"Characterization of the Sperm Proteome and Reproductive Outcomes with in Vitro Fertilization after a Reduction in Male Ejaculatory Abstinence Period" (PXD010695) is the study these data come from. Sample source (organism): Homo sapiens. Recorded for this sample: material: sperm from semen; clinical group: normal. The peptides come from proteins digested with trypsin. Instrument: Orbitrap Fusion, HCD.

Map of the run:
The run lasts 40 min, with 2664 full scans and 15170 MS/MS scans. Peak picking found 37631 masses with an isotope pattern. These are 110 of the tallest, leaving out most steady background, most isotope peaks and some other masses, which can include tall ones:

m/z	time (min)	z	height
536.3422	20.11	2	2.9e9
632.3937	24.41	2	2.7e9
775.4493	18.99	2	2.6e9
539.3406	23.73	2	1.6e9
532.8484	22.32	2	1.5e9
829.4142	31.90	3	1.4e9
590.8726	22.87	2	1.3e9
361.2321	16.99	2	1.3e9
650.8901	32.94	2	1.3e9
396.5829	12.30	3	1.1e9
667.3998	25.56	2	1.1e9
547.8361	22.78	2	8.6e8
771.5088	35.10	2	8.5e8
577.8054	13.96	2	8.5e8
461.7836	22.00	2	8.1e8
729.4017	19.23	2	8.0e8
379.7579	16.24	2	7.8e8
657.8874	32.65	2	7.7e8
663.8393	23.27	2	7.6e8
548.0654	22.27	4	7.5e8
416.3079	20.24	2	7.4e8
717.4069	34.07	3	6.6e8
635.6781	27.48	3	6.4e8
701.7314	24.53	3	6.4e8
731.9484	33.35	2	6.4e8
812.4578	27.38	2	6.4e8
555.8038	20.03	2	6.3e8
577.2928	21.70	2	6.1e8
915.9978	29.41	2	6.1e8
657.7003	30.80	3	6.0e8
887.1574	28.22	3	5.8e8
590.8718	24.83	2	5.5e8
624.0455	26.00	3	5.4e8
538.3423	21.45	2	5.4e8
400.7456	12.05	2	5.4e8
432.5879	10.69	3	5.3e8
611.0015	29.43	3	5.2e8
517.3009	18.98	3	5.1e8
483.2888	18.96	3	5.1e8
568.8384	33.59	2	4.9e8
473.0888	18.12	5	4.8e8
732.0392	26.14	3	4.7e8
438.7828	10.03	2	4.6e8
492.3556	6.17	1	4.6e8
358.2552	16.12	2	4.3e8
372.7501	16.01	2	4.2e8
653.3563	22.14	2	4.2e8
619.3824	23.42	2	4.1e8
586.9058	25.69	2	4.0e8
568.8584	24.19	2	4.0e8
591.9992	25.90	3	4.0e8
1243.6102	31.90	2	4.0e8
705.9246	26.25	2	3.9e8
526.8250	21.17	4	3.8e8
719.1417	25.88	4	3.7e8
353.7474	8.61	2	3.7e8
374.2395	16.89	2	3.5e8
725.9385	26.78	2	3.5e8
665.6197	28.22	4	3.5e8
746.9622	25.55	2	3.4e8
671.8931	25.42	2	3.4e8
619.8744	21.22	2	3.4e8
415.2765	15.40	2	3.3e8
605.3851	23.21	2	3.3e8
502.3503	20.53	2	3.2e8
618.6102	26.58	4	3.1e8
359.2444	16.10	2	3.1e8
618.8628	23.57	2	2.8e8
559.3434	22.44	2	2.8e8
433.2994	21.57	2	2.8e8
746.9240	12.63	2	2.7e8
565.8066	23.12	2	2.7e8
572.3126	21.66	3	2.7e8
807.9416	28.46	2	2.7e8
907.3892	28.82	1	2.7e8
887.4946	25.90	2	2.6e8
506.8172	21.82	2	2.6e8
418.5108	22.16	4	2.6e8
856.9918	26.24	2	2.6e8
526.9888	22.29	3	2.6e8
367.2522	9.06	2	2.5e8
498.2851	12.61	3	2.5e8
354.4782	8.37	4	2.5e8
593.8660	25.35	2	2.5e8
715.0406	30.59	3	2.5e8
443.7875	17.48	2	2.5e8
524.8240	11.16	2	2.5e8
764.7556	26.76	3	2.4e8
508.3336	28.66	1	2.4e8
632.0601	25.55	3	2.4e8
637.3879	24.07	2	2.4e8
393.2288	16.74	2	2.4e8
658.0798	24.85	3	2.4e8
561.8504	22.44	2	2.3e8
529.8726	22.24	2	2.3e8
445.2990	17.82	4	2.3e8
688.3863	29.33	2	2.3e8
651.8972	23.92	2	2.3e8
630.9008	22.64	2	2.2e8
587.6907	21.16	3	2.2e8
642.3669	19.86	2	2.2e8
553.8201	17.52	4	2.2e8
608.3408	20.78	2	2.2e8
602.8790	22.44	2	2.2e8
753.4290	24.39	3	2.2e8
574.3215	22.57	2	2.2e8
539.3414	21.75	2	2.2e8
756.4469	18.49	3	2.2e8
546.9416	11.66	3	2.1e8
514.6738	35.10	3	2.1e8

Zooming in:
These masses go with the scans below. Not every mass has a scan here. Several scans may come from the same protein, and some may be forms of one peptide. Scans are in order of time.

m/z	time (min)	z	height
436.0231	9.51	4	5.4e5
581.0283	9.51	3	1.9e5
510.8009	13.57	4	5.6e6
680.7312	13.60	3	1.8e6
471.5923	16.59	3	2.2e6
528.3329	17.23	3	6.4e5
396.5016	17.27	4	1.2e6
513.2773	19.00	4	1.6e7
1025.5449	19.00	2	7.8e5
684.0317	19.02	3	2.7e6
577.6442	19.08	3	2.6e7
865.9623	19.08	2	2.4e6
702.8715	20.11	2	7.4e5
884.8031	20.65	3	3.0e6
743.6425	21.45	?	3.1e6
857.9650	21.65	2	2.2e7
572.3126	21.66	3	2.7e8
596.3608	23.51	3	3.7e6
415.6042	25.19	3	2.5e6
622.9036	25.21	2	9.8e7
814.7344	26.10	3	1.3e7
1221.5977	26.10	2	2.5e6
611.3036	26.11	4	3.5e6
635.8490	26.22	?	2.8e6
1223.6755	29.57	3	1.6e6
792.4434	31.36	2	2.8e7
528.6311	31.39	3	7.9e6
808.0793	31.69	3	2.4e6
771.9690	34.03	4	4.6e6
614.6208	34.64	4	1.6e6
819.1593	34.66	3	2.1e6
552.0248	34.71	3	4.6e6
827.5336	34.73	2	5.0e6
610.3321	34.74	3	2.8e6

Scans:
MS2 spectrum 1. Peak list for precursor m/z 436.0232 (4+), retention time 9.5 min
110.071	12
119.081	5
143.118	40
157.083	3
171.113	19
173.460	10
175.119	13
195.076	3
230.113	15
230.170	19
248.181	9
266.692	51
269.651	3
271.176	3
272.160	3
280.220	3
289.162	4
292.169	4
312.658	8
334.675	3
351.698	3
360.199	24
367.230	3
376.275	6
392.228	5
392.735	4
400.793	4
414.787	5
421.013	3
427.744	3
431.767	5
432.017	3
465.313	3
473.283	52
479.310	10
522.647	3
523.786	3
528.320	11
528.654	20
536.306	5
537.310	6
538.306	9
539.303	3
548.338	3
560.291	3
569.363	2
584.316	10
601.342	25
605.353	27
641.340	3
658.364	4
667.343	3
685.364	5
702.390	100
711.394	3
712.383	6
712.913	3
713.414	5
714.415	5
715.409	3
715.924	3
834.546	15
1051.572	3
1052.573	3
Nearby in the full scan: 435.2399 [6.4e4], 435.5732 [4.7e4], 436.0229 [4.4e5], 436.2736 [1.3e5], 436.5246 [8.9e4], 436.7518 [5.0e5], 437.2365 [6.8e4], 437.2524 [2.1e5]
Identified fragments: 110.071 (H immonium); 175.119 (y1); 230.170 (tag ion); 266.692 (y2++); 392.735 (y4++); 414.787 (b3++); 431.767 (parent-NH3++++); 432.017 (parent-NH3++++ M+1); 479.310 (b4++); 605.353 (b6++)
First choice: (tmt)-K(tmt)QIEHDK(tmt)R, 95%

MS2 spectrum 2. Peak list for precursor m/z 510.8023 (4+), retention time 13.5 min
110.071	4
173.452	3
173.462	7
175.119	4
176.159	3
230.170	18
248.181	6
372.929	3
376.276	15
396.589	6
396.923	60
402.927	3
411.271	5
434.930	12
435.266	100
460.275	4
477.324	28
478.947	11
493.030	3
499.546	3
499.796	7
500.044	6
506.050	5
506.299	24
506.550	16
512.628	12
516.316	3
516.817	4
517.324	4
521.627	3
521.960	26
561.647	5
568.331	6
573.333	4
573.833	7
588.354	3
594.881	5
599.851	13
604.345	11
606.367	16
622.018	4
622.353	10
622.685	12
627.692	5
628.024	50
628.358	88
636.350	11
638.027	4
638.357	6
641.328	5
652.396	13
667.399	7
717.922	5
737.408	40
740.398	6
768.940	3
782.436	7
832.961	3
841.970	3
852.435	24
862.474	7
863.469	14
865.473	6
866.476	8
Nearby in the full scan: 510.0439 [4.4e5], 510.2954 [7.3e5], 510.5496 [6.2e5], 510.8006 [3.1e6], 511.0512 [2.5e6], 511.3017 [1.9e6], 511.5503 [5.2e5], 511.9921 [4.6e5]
Identified fragments: 230.170 (tag ion); 376.276 (y1); 396.923 (b4+++); 435.266 (b5+++); 477.324 (y2); 478.947 (b6+++); 506.299 (parent-H2O++++); 506.550 (parent-NH3++++); 521.960 (b7+++); 588.354 (y3-H2O); 594.881 (b4++); 606.367 (y3); 652.396 (b5++); 717.922 (b6++); 737.408 (y4); 782.436 (b7++); 832.961 (b8++); 852.435 (y5)
First choice: (tmt)-K(tmt)K(tmt)EDDMETK(tmt), 99%

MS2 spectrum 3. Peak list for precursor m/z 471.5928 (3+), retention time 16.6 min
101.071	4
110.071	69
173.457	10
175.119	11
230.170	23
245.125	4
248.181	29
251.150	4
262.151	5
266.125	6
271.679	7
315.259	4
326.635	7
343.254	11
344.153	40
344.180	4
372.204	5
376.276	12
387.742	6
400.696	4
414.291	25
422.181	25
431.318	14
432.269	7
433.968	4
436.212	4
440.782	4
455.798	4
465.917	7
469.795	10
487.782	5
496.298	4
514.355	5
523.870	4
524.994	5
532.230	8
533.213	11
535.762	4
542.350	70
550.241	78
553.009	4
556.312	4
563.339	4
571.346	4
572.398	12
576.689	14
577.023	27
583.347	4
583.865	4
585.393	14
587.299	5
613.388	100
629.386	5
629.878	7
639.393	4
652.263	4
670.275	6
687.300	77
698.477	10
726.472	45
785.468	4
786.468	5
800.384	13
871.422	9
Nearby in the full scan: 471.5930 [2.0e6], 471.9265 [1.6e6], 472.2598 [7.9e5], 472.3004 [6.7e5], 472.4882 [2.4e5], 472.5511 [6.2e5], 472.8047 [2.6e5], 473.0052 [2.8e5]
Identified fragments: 101.071 (Q immonium); 110.071 (H immonium); 175.119 (y1); 230.170 (tag ion); 245.125 (y2-NH3); 251.150 (int. LH); 262.151 (y2); 266.125 (int. HQ); 315.259 (a1); 343.254 (b1); 344.153 (y5++); 400.696 (y6++); 414.291 (b2); 422.181 (y3); 432.269 (b6++); 436.212 (y7++); 465.917 (parent-NH3+++); 487.782 (b7-NH3++); 496.298 (b7++); 514.355 (a3); 532.230 (y4-H2O); 533.213 (y4-NH3); 535.762 (y9++); 542.350 (b3); 550.241 (y4); 585.393 (a4); 613.388 (b4); 670.275 (y5-NH3); 687.300 (y5); 698.477 (a5); 726.472 (b5); 800.384 (y6); 871.422 (y7)
First choice: (tmt)-LAQALHQC(cam)SR, 99%

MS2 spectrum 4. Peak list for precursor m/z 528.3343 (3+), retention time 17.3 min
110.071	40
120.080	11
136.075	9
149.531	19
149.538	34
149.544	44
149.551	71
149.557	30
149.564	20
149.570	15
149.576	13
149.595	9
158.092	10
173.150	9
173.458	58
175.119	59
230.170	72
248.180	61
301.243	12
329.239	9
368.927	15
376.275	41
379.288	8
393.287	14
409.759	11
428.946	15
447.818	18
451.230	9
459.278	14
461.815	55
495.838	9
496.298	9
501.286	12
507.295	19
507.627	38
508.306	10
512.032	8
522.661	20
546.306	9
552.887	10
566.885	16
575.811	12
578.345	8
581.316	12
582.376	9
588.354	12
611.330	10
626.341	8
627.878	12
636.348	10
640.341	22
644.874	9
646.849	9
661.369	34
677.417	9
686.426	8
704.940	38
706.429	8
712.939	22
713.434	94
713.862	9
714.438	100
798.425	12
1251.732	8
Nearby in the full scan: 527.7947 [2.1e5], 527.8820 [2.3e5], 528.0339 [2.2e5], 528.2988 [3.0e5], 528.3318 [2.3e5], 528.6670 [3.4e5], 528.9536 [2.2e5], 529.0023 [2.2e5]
Identified fragments: 110.071 (H immonium); 120.080 (F immonium); 158.092 (y1-NH3); 175.119 (y1); 230.170 (tag ion); 301.243 (a1); 329.239 (b1); 393.287 (b3++); 451.230 (y3); 461.815 (b4++); 522.661 (parent-NH3+++); 546.306 (y4-H2O); 566.885 (b6++); 578.345 (y7++); 627.878 (y8++); 661.369 (y5); 704.940 (b8++); 798.425 (y6)
First choice: (tmt)-VVK(tmt)HPIFER, 99%

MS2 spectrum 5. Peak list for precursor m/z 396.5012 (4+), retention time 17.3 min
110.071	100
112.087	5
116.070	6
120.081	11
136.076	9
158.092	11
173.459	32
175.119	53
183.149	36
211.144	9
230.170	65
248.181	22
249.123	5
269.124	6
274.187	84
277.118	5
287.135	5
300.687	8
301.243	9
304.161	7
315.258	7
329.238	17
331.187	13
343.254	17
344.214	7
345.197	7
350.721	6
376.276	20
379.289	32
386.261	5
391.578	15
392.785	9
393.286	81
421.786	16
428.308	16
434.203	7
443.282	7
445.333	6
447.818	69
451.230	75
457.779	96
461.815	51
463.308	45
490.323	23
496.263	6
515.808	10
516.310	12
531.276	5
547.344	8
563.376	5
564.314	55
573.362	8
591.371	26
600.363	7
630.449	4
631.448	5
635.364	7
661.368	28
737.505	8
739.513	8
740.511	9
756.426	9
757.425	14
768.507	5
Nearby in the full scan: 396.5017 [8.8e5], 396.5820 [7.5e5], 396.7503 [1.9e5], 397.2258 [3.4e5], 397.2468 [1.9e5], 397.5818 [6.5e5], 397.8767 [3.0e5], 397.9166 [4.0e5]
Same neutral mass as scan 4, at another charge and at about the same time. The peaks in common include that scan's b1, b3++, b4++, y1, y3 and y5.
Identified fragments: 110.071 (H immonium); 112.087 (R-NH3 immonium); 120.081 (F immonium); 158.092 (y1-NH3); 175.119 (y1); 230.170 (tag ion); 287.135 (y2-NH3); 301.243 (a1); 304.161 (y2); 329.238 (b1); 331.187 (y5++); 393.286 (b3++); 428.308 (b2); 434.203 (y3-NH3); 451.230 (y3); 461.815 (b4++); 564.314 (y4); 661.368 (y5)
First choice: (tmt)-VVK(tmt)HPIFER, 99%

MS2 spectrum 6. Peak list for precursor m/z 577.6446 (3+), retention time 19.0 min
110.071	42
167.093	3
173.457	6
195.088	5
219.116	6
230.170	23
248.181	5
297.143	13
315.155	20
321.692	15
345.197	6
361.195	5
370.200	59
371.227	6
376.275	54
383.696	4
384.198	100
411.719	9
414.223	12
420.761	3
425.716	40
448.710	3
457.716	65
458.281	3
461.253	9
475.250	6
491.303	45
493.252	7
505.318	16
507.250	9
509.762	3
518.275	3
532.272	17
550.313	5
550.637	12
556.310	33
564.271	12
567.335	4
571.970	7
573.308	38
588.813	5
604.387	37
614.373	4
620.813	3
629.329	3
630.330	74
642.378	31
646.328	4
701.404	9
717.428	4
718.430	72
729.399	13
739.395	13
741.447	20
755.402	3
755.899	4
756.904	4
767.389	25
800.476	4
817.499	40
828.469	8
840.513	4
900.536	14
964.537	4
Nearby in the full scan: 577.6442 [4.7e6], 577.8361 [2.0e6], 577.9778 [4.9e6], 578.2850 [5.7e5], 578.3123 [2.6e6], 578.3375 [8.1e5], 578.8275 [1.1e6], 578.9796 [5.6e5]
Identified fragments: 110.071 (H immonium); 167.093 (int. GH-CO); 195.088 (int. GH); 230.170 (tag ion); 345.197 (b1); 376.275 (y1); 384.198 (b5++); 448.710 (b6-H2O++); 457.716 (b6++); 458.281 (b2); 491.303 (y2); 507.250 (b7++); 556.310 (parent-CH4SO+++); 564.271 (b8++); 571.970 (parent-NH3+++); 573.308 (b3); 604.387 (y3); 620.813 (b9++); 630.330 (b4); 701.404 (y4-NH3); 718.430 (y4); 739.395 (a5); 767.389 (b5); 800.476 (y5-NH3); 817.499 (y5); 900.536 (y6-CH4SO); 964.537 (y6)
First choice: (tmt)-DIDGHM(ox)VNLDK(tmt), 99%

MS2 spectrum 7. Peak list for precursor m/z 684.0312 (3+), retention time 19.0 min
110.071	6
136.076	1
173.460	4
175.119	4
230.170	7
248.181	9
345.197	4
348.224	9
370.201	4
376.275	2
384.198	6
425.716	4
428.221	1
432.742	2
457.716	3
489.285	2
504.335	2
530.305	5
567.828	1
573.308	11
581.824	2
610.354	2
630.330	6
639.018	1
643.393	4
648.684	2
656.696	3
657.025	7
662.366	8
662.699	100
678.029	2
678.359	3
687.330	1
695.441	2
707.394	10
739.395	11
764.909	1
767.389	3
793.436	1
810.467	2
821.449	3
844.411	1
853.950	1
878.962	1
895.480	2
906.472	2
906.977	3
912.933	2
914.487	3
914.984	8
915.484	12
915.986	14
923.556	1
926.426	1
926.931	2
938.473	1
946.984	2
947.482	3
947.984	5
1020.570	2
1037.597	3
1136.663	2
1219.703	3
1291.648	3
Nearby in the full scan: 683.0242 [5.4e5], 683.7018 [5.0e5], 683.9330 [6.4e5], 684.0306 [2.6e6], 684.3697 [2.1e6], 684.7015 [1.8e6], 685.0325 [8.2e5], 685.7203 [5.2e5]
Compared with scan 6, this peptide measures about 319.16 Da heavier. The peaks in common include scan 6's b1, b3, b4, b5, b5++ and b6++. Moved by the same mass: scan 6's y1 to 695.441 (y3 here), y2 to 810.467 (y4 here), y3 to 923.556 (y5 here), y4 to 1037.597 (y6 here), y5 to 1136.663 (y7 here).
Identified fragments: 110.071 (H immonium); 136.076 (Y immonium); 175.119 (y1); 230.170 (tag ion); 345.197 (b1); 348.224 (y3++); 384.198 (b5++); 457.716 (b6++); 573.308 (b3); 630.330 (b4); 662.699 (parent-CH4SO+++); 678.029 (parent-H2O+++); 678.359 (parent-NH3+++); 695.441 (y3); 707.394 (y10-CH4SO++); 739.395 (y10++); 767.389 (b5); 793.436 (y4-NH3); 810.467 (y4); 923.556 (y5); 1020.570 (y6-NH3); 1037.597 (y6); 1136.663 (y7); 1219.703 (y8-CH4SO); 1291.648 (b10-CH4SO)
First choice: (tmt)-DIDGHM(ox)VNLDK(tmt)YR, 99%

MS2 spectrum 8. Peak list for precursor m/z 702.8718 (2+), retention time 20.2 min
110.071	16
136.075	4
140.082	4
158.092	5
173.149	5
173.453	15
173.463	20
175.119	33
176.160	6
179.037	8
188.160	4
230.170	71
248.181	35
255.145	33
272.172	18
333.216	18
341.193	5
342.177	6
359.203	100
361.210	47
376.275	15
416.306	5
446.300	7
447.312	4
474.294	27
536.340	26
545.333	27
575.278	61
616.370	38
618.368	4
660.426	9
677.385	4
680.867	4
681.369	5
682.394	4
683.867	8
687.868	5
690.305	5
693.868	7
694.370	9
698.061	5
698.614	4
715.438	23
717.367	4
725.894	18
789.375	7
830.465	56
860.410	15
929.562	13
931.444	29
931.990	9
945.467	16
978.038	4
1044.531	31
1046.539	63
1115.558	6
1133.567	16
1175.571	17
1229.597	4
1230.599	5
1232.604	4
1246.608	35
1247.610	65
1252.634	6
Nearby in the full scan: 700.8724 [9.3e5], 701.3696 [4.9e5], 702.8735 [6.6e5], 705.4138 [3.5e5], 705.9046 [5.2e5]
Identified fragments: 158.092 (y1-NH3); 175.119 (y1); 230.170 (tag ion); 255.145 (y2-NH3); 272.172 (y2); 333.216 (a1); 341.193 (y3-H2O); 342.177 (y3-NH3); 359.203 (y3); 361.210 (b1); 446.300 (a2); 474.294 (b2); 545.333 (b3); 575.278 (y5); 616.370 (b4); 690.305 (y6); 693.868 (parent-H2O++); 694.370 (parent-H2O++ M+1); 715.438 (b5); 789.375 (y7); 830.465 (b6); 860.410 (y8); 931.444 (y9); 1044.531 (y10); 1046.539 (b8); 1115.558 (b9-H2O); 1133.567 (b9)
First choice: (tmt)-MIAAVDTDSPR, 99%

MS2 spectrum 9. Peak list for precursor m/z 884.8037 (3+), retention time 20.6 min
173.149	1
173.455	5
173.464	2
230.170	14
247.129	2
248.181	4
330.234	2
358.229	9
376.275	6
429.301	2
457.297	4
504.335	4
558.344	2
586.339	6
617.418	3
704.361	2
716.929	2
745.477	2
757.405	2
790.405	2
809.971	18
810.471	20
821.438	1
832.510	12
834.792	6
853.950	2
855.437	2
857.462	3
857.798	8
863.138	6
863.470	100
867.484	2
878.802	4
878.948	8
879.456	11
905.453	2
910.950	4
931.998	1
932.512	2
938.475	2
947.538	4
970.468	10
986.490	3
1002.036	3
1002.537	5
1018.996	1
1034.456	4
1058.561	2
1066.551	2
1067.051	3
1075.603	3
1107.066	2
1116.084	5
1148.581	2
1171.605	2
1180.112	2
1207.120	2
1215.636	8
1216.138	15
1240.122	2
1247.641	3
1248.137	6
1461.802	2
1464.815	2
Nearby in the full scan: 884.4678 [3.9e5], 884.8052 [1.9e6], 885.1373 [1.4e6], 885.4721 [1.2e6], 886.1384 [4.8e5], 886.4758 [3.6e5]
Identified fragments: 230.170 (tag ion); 330.234 (a1); 358.229 (b1); 376.275 (y1); 429.301 (a2); 457.297 (b2); 504.335 (y2); 558.344 (a3); 586.339 (b3); 617.418 (y3); 716.929 (y8++); 745.477 (y4); 790.405 (b5); 809.971 (y9++); 810.471 (y9++ M+1); 832.510 (y5); 855.437 (b6-CH4SO); 863.470 (parent-CH4SO+++); 867.484 (y10++); 878.802 (parent-H2O+++); 910.950 (b11++); 931.998 (y11++); 947.538 (y6); 970.468 (b7-CH4SO); 1034.456 (b7); 1058.561 (y7-NH3); 1075.603 (y7)
First choice: (tmt)-QVEGM(ox)EDWK(tmt)QDSQLQK(tmt), 99%

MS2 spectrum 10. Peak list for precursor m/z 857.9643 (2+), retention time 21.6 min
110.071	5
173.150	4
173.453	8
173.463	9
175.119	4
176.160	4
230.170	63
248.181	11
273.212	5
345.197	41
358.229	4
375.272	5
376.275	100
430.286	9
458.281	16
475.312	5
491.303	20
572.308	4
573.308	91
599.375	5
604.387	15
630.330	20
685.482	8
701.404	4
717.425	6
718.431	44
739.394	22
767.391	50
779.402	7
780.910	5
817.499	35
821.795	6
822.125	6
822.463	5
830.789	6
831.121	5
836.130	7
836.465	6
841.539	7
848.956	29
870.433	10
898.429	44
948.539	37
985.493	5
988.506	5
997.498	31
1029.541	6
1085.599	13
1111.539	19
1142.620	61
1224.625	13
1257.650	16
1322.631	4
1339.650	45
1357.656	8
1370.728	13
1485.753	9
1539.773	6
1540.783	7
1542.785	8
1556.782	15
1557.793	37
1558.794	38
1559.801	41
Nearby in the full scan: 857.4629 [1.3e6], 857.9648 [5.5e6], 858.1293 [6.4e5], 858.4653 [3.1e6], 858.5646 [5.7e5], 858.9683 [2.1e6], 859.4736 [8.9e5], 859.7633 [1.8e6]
Against scan 6, this peptide measures about 16.00 Da lighter. Recurring here: that scan's b3, b4, b5, y1, y2, y3, y4 and y5. Shifted by that mass: that scan's y6 to 948.539.
Identified fragments: 110.071 (H immonium); 230.170 (tag ion); 345.197 (b1); 376.275 (y1); 430.286 (a2); 458.281 (b2); 491.303 (y2); 573.308 (b3); 604.387 (y3); 630.330 (b4); 701.404 (y4-NH3); 718.431 (y4); 739.394 (a5); 767.391 (b5); 817.499 (y5); 848.956 (parent-H2O++); 870.433 (a6); 898.429 (b6); 948.539 (y6); 997.498 (b7); 1085.599 (y7); 1111.539 (b8); 1142.620 (y8); 1224.625 (b9); 1257.650 (y9); 1322.631 (b10-NH3); 1339.650 (b10); 1370.728 (y10)
First choice: (tmt)-DIDGHMVNLDK(tmt), 99%

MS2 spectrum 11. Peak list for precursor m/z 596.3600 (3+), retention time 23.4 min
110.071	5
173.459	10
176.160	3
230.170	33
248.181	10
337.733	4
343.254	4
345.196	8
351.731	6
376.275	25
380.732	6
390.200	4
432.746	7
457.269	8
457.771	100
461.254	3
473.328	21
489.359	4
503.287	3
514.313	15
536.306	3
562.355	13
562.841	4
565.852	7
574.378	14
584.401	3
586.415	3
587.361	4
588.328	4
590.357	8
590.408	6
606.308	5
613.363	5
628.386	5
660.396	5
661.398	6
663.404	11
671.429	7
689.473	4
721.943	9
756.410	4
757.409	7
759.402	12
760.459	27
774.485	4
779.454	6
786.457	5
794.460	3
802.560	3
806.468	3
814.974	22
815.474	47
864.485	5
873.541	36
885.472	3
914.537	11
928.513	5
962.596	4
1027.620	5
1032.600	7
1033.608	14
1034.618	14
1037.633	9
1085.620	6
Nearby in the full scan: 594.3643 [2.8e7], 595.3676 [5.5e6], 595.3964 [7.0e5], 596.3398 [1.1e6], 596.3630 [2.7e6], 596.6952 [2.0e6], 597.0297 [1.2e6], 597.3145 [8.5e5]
Identified fragments: 230.170 (tag ion); 345.196 (b1); 351.731 (b2++); 376.275 (y1); 380.732 (y4++); 457.771 (b4++); 514.313 (b5++); 562.355 (y2); 562.841 (b6++); 590.357 (parent-H2O+++); 613.363 (b7++); 663.404 (y3); 721.943 (y8++); 760.459 (y4); 873.541 (y5); 914.537 (b4); 1027.620 (b5); 1085.620 (y7)
First choice: (tmt)-DK(tmt)PDLPTWK(tmt), 99%

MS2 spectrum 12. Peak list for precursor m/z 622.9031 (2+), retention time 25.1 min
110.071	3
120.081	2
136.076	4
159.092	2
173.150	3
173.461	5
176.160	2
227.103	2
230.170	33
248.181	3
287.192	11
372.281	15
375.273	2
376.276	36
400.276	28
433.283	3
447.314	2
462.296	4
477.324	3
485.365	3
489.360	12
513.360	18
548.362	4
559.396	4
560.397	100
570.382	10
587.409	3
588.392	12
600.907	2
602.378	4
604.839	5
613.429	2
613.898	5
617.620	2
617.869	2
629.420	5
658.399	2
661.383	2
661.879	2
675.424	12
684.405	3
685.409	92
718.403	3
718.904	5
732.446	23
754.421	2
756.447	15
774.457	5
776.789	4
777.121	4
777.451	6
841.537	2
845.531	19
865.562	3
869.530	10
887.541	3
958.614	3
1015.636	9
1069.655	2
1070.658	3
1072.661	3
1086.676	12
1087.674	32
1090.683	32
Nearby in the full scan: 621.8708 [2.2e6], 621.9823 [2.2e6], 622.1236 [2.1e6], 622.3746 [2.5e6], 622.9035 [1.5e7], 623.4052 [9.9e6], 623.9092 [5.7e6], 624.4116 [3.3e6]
Identified fragments: 230.170 (tag ion); 287.192 (b1); 372.281 (a2); 376.276 (y1); 400.276 (b2); 485.365 (a3); 489.360 (y2); 513.360 (b3); 560.397 (y3); 570.382 (b4); 613.898 (parent-H2O++); 658.399 (y4-NH3); 675.424 (y4); 685.409 (b5); 732.446 (y5); 756.447 (b6); 841.537 (a7); 845.531 (y6); 869.530 (b7); 958.614 (y7)
First choice: (tmt)-GILGN(deam)AIK(tmt), 99%

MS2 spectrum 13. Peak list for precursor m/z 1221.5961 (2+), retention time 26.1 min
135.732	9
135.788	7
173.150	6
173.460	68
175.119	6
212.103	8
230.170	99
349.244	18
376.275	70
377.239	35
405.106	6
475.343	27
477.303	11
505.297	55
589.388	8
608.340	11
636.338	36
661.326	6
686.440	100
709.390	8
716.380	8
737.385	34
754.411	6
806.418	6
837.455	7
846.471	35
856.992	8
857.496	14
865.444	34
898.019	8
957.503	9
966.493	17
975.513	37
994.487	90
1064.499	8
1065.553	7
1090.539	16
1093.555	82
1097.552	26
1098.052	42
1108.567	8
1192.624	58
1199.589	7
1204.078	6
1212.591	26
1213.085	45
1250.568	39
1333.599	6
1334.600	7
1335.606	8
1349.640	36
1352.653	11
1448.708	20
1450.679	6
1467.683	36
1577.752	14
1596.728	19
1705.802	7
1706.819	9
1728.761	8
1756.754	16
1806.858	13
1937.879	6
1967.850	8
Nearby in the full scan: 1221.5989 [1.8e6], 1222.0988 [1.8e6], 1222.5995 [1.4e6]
Identified fragments: 212.103 (int. PN); 230.170 (tag ion); 349.244 (a1); 376.275 (y1); 377.239 (b1); 405.106 (int. C(cam)DE); 475.343 (y2); 477.303 (a2); 505.297 (b2); 589.388 (y3); 608.340 (a3); 636.338 (b3); 686.440 (y4); 709.390 (a4); 737.385 (b4); 846.471 (y5); 865.444 (b5); 957.503 (y6-H2O); 966.493 (a6); 975.513 (y6); 994.487 (b6); 1065.553 (a7); 1090.539 (y7); 1093.555 (b7); 1192.624 (b8); 1212.591 (parent-H2O++); 1213.085 (parent-NH3++); 1250.568 (y8); 1349.640 (y9); 1352.653 (b9); 1448.708 (y10); 1467.683 (b10); 1577.752 (y11); 1596.728 (b11); 1705.802 (y12); 1706.819 (y12 M+1); 1728.761 (a12); 1756.754 (b12); 1806.858 (y13); 1967.850 (b14)
First choice: (tmt)-FQMTQEVVC(cam)DEC(cam)PNVK(tmt), 99%

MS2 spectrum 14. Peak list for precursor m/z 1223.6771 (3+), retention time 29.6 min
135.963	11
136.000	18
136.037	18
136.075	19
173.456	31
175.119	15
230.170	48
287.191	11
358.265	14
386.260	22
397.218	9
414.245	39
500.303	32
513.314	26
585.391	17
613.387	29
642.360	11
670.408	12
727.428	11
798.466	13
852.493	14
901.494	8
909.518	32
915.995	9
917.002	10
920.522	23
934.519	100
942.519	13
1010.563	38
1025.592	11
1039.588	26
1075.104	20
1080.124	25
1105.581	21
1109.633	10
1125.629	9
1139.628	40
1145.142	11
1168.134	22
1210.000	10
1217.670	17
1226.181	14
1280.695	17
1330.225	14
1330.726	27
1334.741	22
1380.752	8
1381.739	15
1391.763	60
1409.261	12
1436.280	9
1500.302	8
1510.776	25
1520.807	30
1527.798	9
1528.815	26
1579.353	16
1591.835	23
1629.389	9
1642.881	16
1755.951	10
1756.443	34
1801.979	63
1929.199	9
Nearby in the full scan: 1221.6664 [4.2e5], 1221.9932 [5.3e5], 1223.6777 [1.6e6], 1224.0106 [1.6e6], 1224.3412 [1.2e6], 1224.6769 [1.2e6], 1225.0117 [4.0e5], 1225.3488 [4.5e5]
Identified fragments: 136.075 (Y immonium); 175.119 (y1); 230.170 (tag ion); 287.191 (b1); 358.265 (a2); 386.260 (b2); 397.218 (y4-NH3); 414.245 (y4); 500.303 (b3); 513.314 (y5); 585.391 (a4); 613.387 (b4); 642.360 (y6); 670.408 (b5); 727.428 (b6); 798.466 (b7); 852.493 (y8); 901.494 (y18++); 909.518 (y9); 934.519 (b14++); 942.519 (b9); 1010.563 (y10); 1039.588 (b16++); 1075.104 (b17++); 1080.124 (y19++); 1105.581 (b10); 1109.633 (y11); 1139.628 (b18++); 1168.134 (b19++); 1217.670 (parent-H2O+++); 1226.181 (y21++); 1280.695 (b21++); 1330.225 (b22++); 1330.726 (b22++ M+1); 1334.741 (y13); 1380.752 (b23++); 1381.739 (b12); 1391.763 (y14); 1409.261 (b24++); 1436.280 (y25++); 1500.302 (y27++); 1510.776 (b13); 1520.807 (y15); 1528.815 (y28++); 1591.835 (y16); 1801.979 (y18)
First choice: (tmt)-GVNIGGAGSYIYEK(tmt)PLAEGPQVTGPIEVPAAR, 99%

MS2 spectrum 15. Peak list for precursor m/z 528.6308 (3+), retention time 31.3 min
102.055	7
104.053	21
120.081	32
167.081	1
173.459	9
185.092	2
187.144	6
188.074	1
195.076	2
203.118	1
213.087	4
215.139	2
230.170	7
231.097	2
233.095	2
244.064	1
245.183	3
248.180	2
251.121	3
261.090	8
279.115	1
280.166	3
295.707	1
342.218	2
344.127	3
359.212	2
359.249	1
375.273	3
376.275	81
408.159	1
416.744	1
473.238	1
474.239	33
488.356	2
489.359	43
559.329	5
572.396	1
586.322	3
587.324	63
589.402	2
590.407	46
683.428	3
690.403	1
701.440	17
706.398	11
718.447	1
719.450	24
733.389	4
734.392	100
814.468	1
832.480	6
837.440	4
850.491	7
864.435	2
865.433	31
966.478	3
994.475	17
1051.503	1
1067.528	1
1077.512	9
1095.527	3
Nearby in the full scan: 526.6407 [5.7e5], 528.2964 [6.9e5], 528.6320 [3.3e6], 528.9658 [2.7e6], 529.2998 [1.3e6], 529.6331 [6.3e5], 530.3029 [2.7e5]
Identified fragments: 102.055 (E immonium); 104.053 (M immonium); 120.081 (F immonium); 187.144 (int. TL-CO); 213.087 (int. ET-H2O); 215.139 (int. TL); 230.170 (tag ion); 231.097 (int. ET); 233.095 (int. ME-CO); 245.183 (y2++); 251.121 (int. FM-CO); 261.090 (int. ME); 279.115 (int. FM); 295.707 (y3++); 359.212 (b1); 359.249 (y1-NH3); 376.275 (y1); 408.159 (int. FME); 416.744 (y5-H2O++); 474.239 (b2); 489.359 (y2); 559.329 (a3); 572.396 (y3-H2O); 587.324 (b3); 590.407 (y3); 701.440 (y4-H2O); 706.398 (a4); 719.450 (y4); 734.392 (b4); 832.480 (y5-H2O); 837.440 (a5); 850.491 (y5); 865.433 (b5); 966.478 (a6); 994.475 (b6); 1067.528 (a7); 1077.512 (b7-H2O); 1095.527 (b7)
First choice: (tmt)-EDIFMETLK(tmt), 99%

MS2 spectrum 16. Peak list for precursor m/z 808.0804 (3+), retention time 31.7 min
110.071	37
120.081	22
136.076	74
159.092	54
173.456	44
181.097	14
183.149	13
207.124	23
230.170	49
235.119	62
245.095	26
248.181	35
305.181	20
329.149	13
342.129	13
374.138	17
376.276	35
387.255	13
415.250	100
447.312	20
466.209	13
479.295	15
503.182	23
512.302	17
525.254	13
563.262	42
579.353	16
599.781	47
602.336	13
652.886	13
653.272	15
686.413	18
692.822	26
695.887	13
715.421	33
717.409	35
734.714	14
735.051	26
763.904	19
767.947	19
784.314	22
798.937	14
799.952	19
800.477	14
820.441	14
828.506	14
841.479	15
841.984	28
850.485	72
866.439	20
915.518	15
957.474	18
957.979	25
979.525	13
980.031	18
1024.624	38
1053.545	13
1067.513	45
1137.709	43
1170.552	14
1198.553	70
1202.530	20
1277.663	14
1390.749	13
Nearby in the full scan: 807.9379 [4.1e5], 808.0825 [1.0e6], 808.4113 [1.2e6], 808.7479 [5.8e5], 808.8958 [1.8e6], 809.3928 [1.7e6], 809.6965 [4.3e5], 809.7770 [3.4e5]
Identified fragments: 110.071 (H immonium); 120.081 (F immonium); 136.076 (Y immonium); 230.170 (tag ion); 329.149 (y2); 374.138 (int. PM(ox)E); 466.209 (y3); 503.182 (int. PM(ox)EE); 563.262 (y4); 602.336 (int. EK(tmt)D); 695.887 (y9++); 715.421 (int. IEK(tmt)D); 734.714 (y16+++); 735.051 (y16+++ M+1); 841.479 (y12-H2O++); 841.984 (y12-H2O++ M+1); 850.485 (y12++); 979.525 (y14++); 980.031 (y14++ M+1); 1277.663 (y8); 1390.749 (y9)
First choice: YGPM(ox)EEPLVIEK(tmt)DLPHYF, 85%

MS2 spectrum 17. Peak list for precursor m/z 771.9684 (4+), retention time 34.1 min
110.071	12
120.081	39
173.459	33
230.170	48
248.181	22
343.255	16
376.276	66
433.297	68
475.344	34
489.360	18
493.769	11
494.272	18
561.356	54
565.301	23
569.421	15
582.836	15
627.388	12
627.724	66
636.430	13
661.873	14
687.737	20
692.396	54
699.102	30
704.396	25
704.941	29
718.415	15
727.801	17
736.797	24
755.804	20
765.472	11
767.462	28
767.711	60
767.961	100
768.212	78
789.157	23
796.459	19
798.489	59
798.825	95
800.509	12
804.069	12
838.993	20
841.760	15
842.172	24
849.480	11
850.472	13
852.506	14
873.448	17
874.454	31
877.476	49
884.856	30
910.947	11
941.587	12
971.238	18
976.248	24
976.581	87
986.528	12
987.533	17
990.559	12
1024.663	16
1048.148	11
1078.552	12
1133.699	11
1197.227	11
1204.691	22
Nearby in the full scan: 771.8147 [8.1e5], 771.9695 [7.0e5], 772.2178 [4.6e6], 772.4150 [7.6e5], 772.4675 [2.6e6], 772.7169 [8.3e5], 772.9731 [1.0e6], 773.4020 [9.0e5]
Identified fragments: 230.170 (tag ion); 343.255 (b1); 376.276 (y1); 433.297 (y2); 561.356 (y3); 569.421 (b3); 627.724 (b13+++); 687.737 (y14+++); 692.396 (y4); 699.102 (b15+++); 704.941 (b11++); 736.797 (b16+++); 755.804 (b17+++); 767.462 (parent-H2O++++); 767.711 (parent-NH3++++); 767.961 (parent-NH3++++ M+1); 768.212 (parent-NH3++++ M+2); 798.489 (b18+++); 798.825 (b18+++ M+1); 838.993 (y11++); 842.172 (b19+++); 877.476 (y6); 884.856 (b20+++); 990.559 (y7); 1024.663 (b8); 1048.148 (b15++); 1197.227 (b18++); 1204.691 (y9)
First choice: (tmt)-LLLLAGVDRLDK(tmt)DLTIGQMQGK(tmt), 99%

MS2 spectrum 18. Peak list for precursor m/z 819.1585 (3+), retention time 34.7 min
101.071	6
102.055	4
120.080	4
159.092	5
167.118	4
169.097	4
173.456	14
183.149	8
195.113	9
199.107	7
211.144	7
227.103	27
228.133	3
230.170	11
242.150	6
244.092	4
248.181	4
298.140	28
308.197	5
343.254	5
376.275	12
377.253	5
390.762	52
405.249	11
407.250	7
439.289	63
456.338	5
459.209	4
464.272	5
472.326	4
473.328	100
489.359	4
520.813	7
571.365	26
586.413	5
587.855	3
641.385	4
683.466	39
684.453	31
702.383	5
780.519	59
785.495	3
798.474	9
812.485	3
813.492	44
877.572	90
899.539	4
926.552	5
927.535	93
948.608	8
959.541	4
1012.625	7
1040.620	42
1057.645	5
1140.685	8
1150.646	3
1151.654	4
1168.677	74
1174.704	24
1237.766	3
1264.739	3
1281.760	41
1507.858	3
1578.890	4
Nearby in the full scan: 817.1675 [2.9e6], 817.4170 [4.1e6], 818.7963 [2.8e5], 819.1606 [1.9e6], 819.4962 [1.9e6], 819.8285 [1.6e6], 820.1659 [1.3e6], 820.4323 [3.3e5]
Identified fragments: 101.071 (Q immonium); 102.055 (E immonium); 167.118 (int. PP-CO); 169.097 (int. AP); 183.149 (int. IP-CO); 195.113 (int. PP); 199.107 (int. PE-CO); 211.144 (int. IP); 227.103 (int. PE); 228.133 (int. NI); 230.170 (tag ion); 242.150 (int. IQ); 244.092 (int. EN); 298.140 (int. PEA); 308.197 (int. PPI); 343.254 (b1); 376.275 (y1); 390.762 (y5++); 405.249 (int. PPPI); 439.289 (y6++); 456.338 (b2); 473.328 (y2); 571.365 (b3); 586.413 (y3); 587.855 (y9++); 683.466 (y4); 684.453 (b4); 780.519 (y5); 785.495 (a5); 813.492 (b5); 877.572 (y6); 899.539 (a6); 927.535 (b6); 948.608 (y7); 1012.625 (a7); 1040.620 (b7); 1140.685 (a8); 1151.654 (b8-NH3); 1168.677 (b8); 1174.704 (y9); 1264.739 (b9-NH3); 1281.760 (b9); 1507.858 (b11); 1578.890 (b12)
First choice: (tmt)-LLDLENIQIPEAPPPIPK(tmt), 99%

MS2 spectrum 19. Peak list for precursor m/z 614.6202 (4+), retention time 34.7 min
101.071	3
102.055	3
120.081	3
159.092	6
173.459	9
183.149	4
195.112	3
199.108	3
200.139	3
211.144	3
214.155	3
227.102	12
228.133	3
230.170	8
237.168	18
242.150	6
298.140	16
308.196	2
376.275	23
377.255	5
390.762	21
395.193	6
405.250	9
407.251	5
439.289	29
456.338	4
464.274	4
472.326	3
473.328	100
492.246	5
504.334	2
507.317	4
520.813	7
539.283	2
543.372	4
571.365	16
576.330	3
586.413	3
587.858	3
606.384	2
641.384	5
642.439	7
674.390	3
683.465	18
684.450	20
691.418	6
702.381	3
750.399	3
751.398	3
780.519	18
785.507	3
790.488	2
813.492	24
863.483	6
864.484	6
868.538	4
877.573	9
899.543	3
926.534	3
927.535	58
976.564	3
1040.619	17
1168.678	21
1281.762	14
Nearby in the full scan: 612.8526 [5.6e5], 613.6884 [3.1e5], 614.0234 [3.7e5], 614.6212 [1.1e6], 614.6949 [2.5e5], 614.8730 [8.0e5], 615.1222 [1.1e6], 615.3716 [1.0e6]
Same neutral mass as scan 18, at another charge and at about the same time. The peaks in common include that scan's y2, y3, y4, y5, y5++, y6, y6++ and y9++.
Identified fragments: 101.071 (Q immonium); 102.055 (E immonium); 183.149 (int. IP-CO); 195.112 (int. PP); 199.108 (int. PE-CO); 200.139 (int. NI-CO); 211.144 (int. IP); 214.155 (int. IQ-CO); 227.102 (int. PE); 228.133 (int. NI); 230.170 (tag ion); 237.168 (y2++); 242.150 (int. IQ); 298.140 (int. PEA); 308.196 (int. PPI); 376.275 (y1); 390.762 (y5++); 395.193 (int. PEAP); 405.250 (int. PPPI); 439.289 (y6++); 456.338 (b2); 473.328 (y2); 492.246 (int. PEAPP); 543.372 (a3); 571.365 (b3); 586.413 (y3); 587.858 (y9++); 683.465 (y4); 684.450 (b4); 780.519 (y5); 813.492 (b5); 877.573 (y6); 899.543 (a6); 927.535 (b6); 1040.619 (b7); 1168.678 (b8); 1281.762 (b9)
First choice: (tmt)-LLDLENIQIPEAPPPIPK(tmt), 99%

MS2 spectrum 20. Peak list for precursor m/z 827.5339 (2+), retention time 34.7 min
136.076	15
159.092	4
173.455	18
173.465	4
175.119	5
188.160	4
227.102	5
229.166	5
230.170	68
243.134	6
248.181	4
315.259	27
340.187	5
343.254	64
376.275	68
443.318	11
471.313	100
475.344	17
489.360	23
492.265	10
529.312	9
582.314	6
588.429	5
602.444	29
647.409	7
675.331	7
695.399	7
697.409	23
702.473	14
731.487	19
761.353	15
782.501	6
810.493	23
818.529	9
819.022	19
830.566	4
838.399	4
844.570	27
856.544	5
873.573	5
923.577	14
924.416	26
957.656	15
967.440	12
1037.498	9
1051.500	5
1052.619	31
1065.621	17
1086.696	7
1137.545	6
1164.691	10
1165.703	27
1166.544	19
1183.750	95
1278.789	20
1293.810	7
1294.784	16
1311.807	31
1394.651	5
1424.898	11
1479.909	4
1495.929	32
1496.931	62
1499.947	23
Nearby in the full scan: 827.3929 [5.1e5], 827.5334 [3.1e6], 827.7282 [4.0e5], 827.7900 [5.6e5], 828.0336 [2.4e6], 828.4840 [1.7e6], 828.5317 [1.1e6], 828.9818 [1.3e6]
Identified fragments: 227.102 (int. PE); 230.170 (tag ion); 243.134 (int. EI); 315.259 (a1); 340.187 (int. PEI); 343.254 (b1); 376.275 (y1); 443.318 (a2); 471.313 (b2); 489.360 (y2); 582.314 (int. PEILE); 602.444 (y3); 695.399 (int. PEILEL); 697.409 (b4); 731.487 (y4); 782.501 (a5); 810.493 (b5); 818.529 (parent-H2O++); 819.022 (parent-NH3++); 844.570 (y5); 923.577 (b6); 957.656 (y6); 1052.619 (b7); 1086.696 (y7); 1165.703 (b8); 1183.750 (y8); 1278.789 (b9); 1293.810 (y9-H2O); 1294.784 (y9-NH3); 1311.807 (y9)
First choice: (tmt)-IQPEILELIK(tmt), 99%

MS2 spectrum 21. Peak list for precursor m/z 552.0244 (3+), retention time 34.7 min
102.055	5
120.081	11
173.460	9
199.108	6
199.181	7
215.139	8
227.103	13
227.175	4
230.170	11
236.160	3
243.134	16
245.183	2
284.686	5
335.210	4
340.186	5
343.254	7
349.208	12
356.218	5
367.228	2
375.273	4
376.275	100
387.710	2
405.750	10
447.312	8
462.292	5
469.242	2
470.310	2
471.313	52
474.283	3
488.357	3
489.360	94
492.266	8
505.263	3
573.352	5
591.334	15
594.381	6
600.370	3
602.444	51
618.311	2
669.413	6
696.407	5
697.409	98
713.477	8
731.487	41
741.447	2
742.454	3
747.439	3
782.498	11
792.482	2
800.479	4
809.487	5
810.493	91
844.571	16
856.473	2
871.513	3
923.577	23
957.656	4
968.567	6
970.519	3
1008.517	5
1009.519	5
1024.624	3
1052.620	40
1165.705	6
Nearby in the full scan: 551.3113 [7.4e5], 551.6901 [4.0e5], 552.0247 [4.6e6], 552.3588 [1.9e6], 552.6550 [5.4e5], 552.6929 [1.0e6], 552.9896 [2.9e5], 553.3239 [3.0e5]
Same neutral mass as scan 20, in a different charge state and at about the same time. The peaks in common include that scan's b7, b8, y1, y2, y3, y4, y5 and y6.
Identified fragments: 102.055 (E immonium); 199.108 (int. PE-CO); 199.181 (int. IL-CO); 215.139 (int. EI-CO); 227.103 (int. PE); 227.175 (int. IL); 230.170 (tag ion); 243.134 (int. EI); 245.183 (y2++); 340.186 (int. PEI); 343.254 (b1); 356.218 (int. EIL); 376.275 (y1); 471.313 (b2); 489.360 (y2); 602.444 (y3); 669.413 (a4); 697.409 (b4); 713.477 (y4-H2O); 731.487 (y4); 782.498 (a5); 792.482 (b5-H2O); 810.493 (b5); 844.571 (y5); 923.577 (b6); 957.656 (y6); 1024.624 (a7); 1052.620 (b7); 1165.705 (b8)
First choice: (tmt)-IQPEILELIK(tmt), 99%
Apparently also in the isolation window: (tmt)-FDVPPANLVLWR (3+), giving 474.283 (y3); 492.266 (b2); 573.352 (y4); 591.334 (b3); 800.479 (y6); 856.473 (b6); 871.513 (y7); 968.567 (y8); 970.519 (b7)

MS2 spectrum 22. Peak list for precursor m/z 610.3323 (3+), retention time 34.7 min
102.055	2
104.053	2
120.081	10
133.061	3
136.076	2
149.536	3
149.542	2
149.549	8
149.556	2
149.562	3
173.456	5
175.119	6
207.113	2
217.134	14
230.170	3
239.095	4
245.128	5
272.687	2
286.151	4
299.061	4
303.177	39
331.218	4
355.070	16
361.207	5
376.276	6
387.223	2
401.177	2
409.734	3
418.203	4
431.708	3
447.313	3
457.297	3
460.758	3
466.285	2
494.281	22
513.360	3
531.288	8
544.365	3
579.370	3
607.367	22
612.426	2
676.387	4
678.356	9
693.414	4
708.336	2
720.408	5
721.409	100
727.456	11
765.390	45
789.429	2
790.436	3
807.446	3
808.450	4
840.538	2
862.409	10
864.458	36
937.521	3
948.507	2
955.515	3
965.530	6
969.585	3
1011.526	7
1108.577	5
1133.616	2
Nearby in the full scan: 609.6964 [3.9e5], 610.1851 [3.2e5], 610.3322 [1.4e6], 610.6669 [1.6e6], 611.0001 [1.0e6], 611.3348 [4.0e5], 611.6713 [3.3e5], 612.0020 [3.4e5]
Identified fragments: 120.081 (F immonium); 136.076 (Y immonium); 175.119 (y1); 217.134 (int. PF-CO); 230.170 (tag ion); 245.128 (int. PF); 286.151 (y2-NH3); 303.177 (y2); 331.218 (b1); 401.177 (y3-NH3); 418.203 (y3); 466.285 (a2); 494.281 (b2); 531.288 (y4); 579.370 (a3); 607.367 (b3); 678.356 (y5); 693.414 (a4); 721.409 (b4); 765.390 (y6); 864.458 (y7); 948.507 (b6-NH3); 965.530 (b6); 1011.526 (y8); 1108.577 (y9); 1133.616 (b8-H2O)
First choice: (tmt)-TYINPFVSFLDQR, 50%; else (tmt)-TYINPFVSFIDQR, 50%
I/L variants: identical fragment masses.

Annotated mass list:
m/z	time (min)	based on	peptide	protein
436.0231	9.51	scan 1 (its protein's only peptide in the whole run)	(tmt)-K(tmt)QIEHDK(tmt)R	RAP1GDS1 (rests on one peptide)
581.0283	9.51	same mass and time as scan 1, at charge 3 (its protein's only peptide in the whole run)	(tmt)-K(tmt)QIEHDK(tmt)R	RAP1GDS1 (rests on one peptide)
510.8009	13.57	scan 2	(tmt)-K(tmt)K(tmt)EDDMETK(tmt)	PPME1
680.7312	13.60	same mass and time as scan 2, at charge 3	(tmt)-K(tmt)K(tmt)EDDMETK(tmt)	PPME1
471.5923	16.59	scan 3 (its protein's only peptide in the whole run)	(tmt)-LAQALHQC(cam)SR	RIPK1 (rests on one peptide)
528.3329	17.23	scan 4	(tmt)-VVK(tmt)HPIFER	DNAJB11
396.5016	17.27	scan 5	(tmt)-VVK(tmt)HPIFER	DNAJB11
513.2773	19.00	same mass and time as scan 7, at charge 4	(tmt)-DIDGHM(ox)VNLDK(tmt)YR	GPX4
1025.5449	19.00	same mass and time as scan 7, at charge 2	(tmt)-DIDGHM(ox)VNLDK(tmt)YR	GPX4
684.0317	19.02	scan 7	(tmt)-DIDGHM(ox)VNLDK(tmt)YR	GPX4
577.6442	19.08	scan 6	(tmt)-DIDGHM(ox)VNLDK(tmt)	GPX4
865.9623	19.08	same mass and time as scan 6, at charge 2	(tmt)-DIDGHM(ox)VNLDK(tmt)	GPX4
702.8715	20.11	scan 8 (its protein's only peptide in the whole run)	(tmt)-MIAAVDTDSPR	BAX (rests on one peptide)
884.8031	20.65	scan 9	(tmt)-QVEGM(ox)EDWK(tmt)QDSQLQK(tmt)	AZGP1
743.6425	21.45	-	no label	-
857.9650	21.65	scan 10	(tmt)-DIDGHMVNLDK(tmt)	GPX4
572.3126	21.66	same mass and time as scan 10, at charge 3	(tmt)-DIDGHMVNLDK(tmt)	GPX4
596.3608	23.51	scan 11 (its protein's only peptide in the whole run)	(tmt)-DK(tmt)PDLPTWK(tmt)	IRF3 (rests on one peptide)
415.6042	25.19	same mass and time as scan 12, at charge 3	(tmt)-GILGN(deam)AIK(tmt)	GPX4
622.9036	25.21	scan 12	(tmt)-GILGN(deam)AIK(tmt)	GPX4
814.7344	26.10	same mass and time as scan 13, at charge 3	(tmt)-FQMTQEVVC(cam)DEC(cam)PNVK(tmt)	DNAJB11
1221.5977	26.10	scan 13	(tmt)-FQMTQEVVC(cam)DEC(cam)PNVK(tmt)	DNAJB11
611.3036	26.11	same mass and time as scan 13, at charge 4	(tmt)-FQMTQEVVC(cam)DEC(cam)PNVK(tmt)	DNAJB11
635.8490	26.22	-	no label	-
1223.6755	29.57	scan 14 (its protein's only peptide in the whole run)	(tmt)-GVNIGGAGSYIYEK(tmt)PLAEGPQVTGPIEVPAAR	CRIP2 (rests on one peptide)
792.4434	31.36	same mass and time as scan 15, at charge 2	(tmt)-EDIFMETLK(tmt)	AZGP1
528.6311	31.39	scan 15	(tmt)-EDIFMETLK(tmt)	AZGP1
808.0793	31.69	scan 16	YGPM(ox)EEPLVIEK(tmt)DLPHYF	GPX4
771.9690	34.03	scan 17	(tmt)-LLLLAGVDRLDK(tmt)DLTIGQMQGK(tmt)	PPME1
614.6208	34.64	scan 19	(tmt)-LLDLENIQIPEAPPPIPK(tmt)	ELMO2
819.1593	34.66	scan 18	(tmt)-LLDLENIQIPEAPPPIPK(tmt)	ELMO2
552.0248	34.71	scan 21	(tmt)-IQPEILELIK(tmt)	ELMO2 (or a close relative)
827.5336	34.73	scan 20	(tmt)-IQPEILELIK(tmt)	ELMO2 (or a close relative)
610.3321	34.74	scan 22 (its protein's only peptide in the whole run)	(tmt)-TYINPFVSFLDQR (I or L uncertain)	SEC24A (or a close relative) (rests on one peptide)

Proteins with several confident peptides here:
- Scans 2 and 17: 2 peptides of Protein phosphatase methylesterase 1 (PPME1, Q9Y570). These scans cover residues 272-280 and 317-338 of its 386 residues.
- Scans 4, 5 and 13: 2 peptides of DnaJ homolog subfamily B member 11 (DNAJB11, Q9UBS4). These scans cover residues 185-200 and 245-253 of its 358 residues.
- Scans 6, 7, 10, 12 and 16: 4 peptides of Phospholipid hydroperoxide glutathione peroxidase GPX4 (GPX4, P36969). These scans cover residues 48-60, 155-162 and 180-197 of its 197 residues.
- Scans 9 and 15: 2 peptides of Zinc-alpha-2-glycoprotein (AZGP1, P25311). These scans cover residues 76-91 and 94-102 of its 298 residues.
- Scans 18, 19, 20 and 21: 2 peptides of Engulfment and cell motility protein 2 (ELMO2, Q96JJ3). These scans cover residues 533-542 and 691-708 of its 720 residues. 1 of the peptides could also come from a close relative.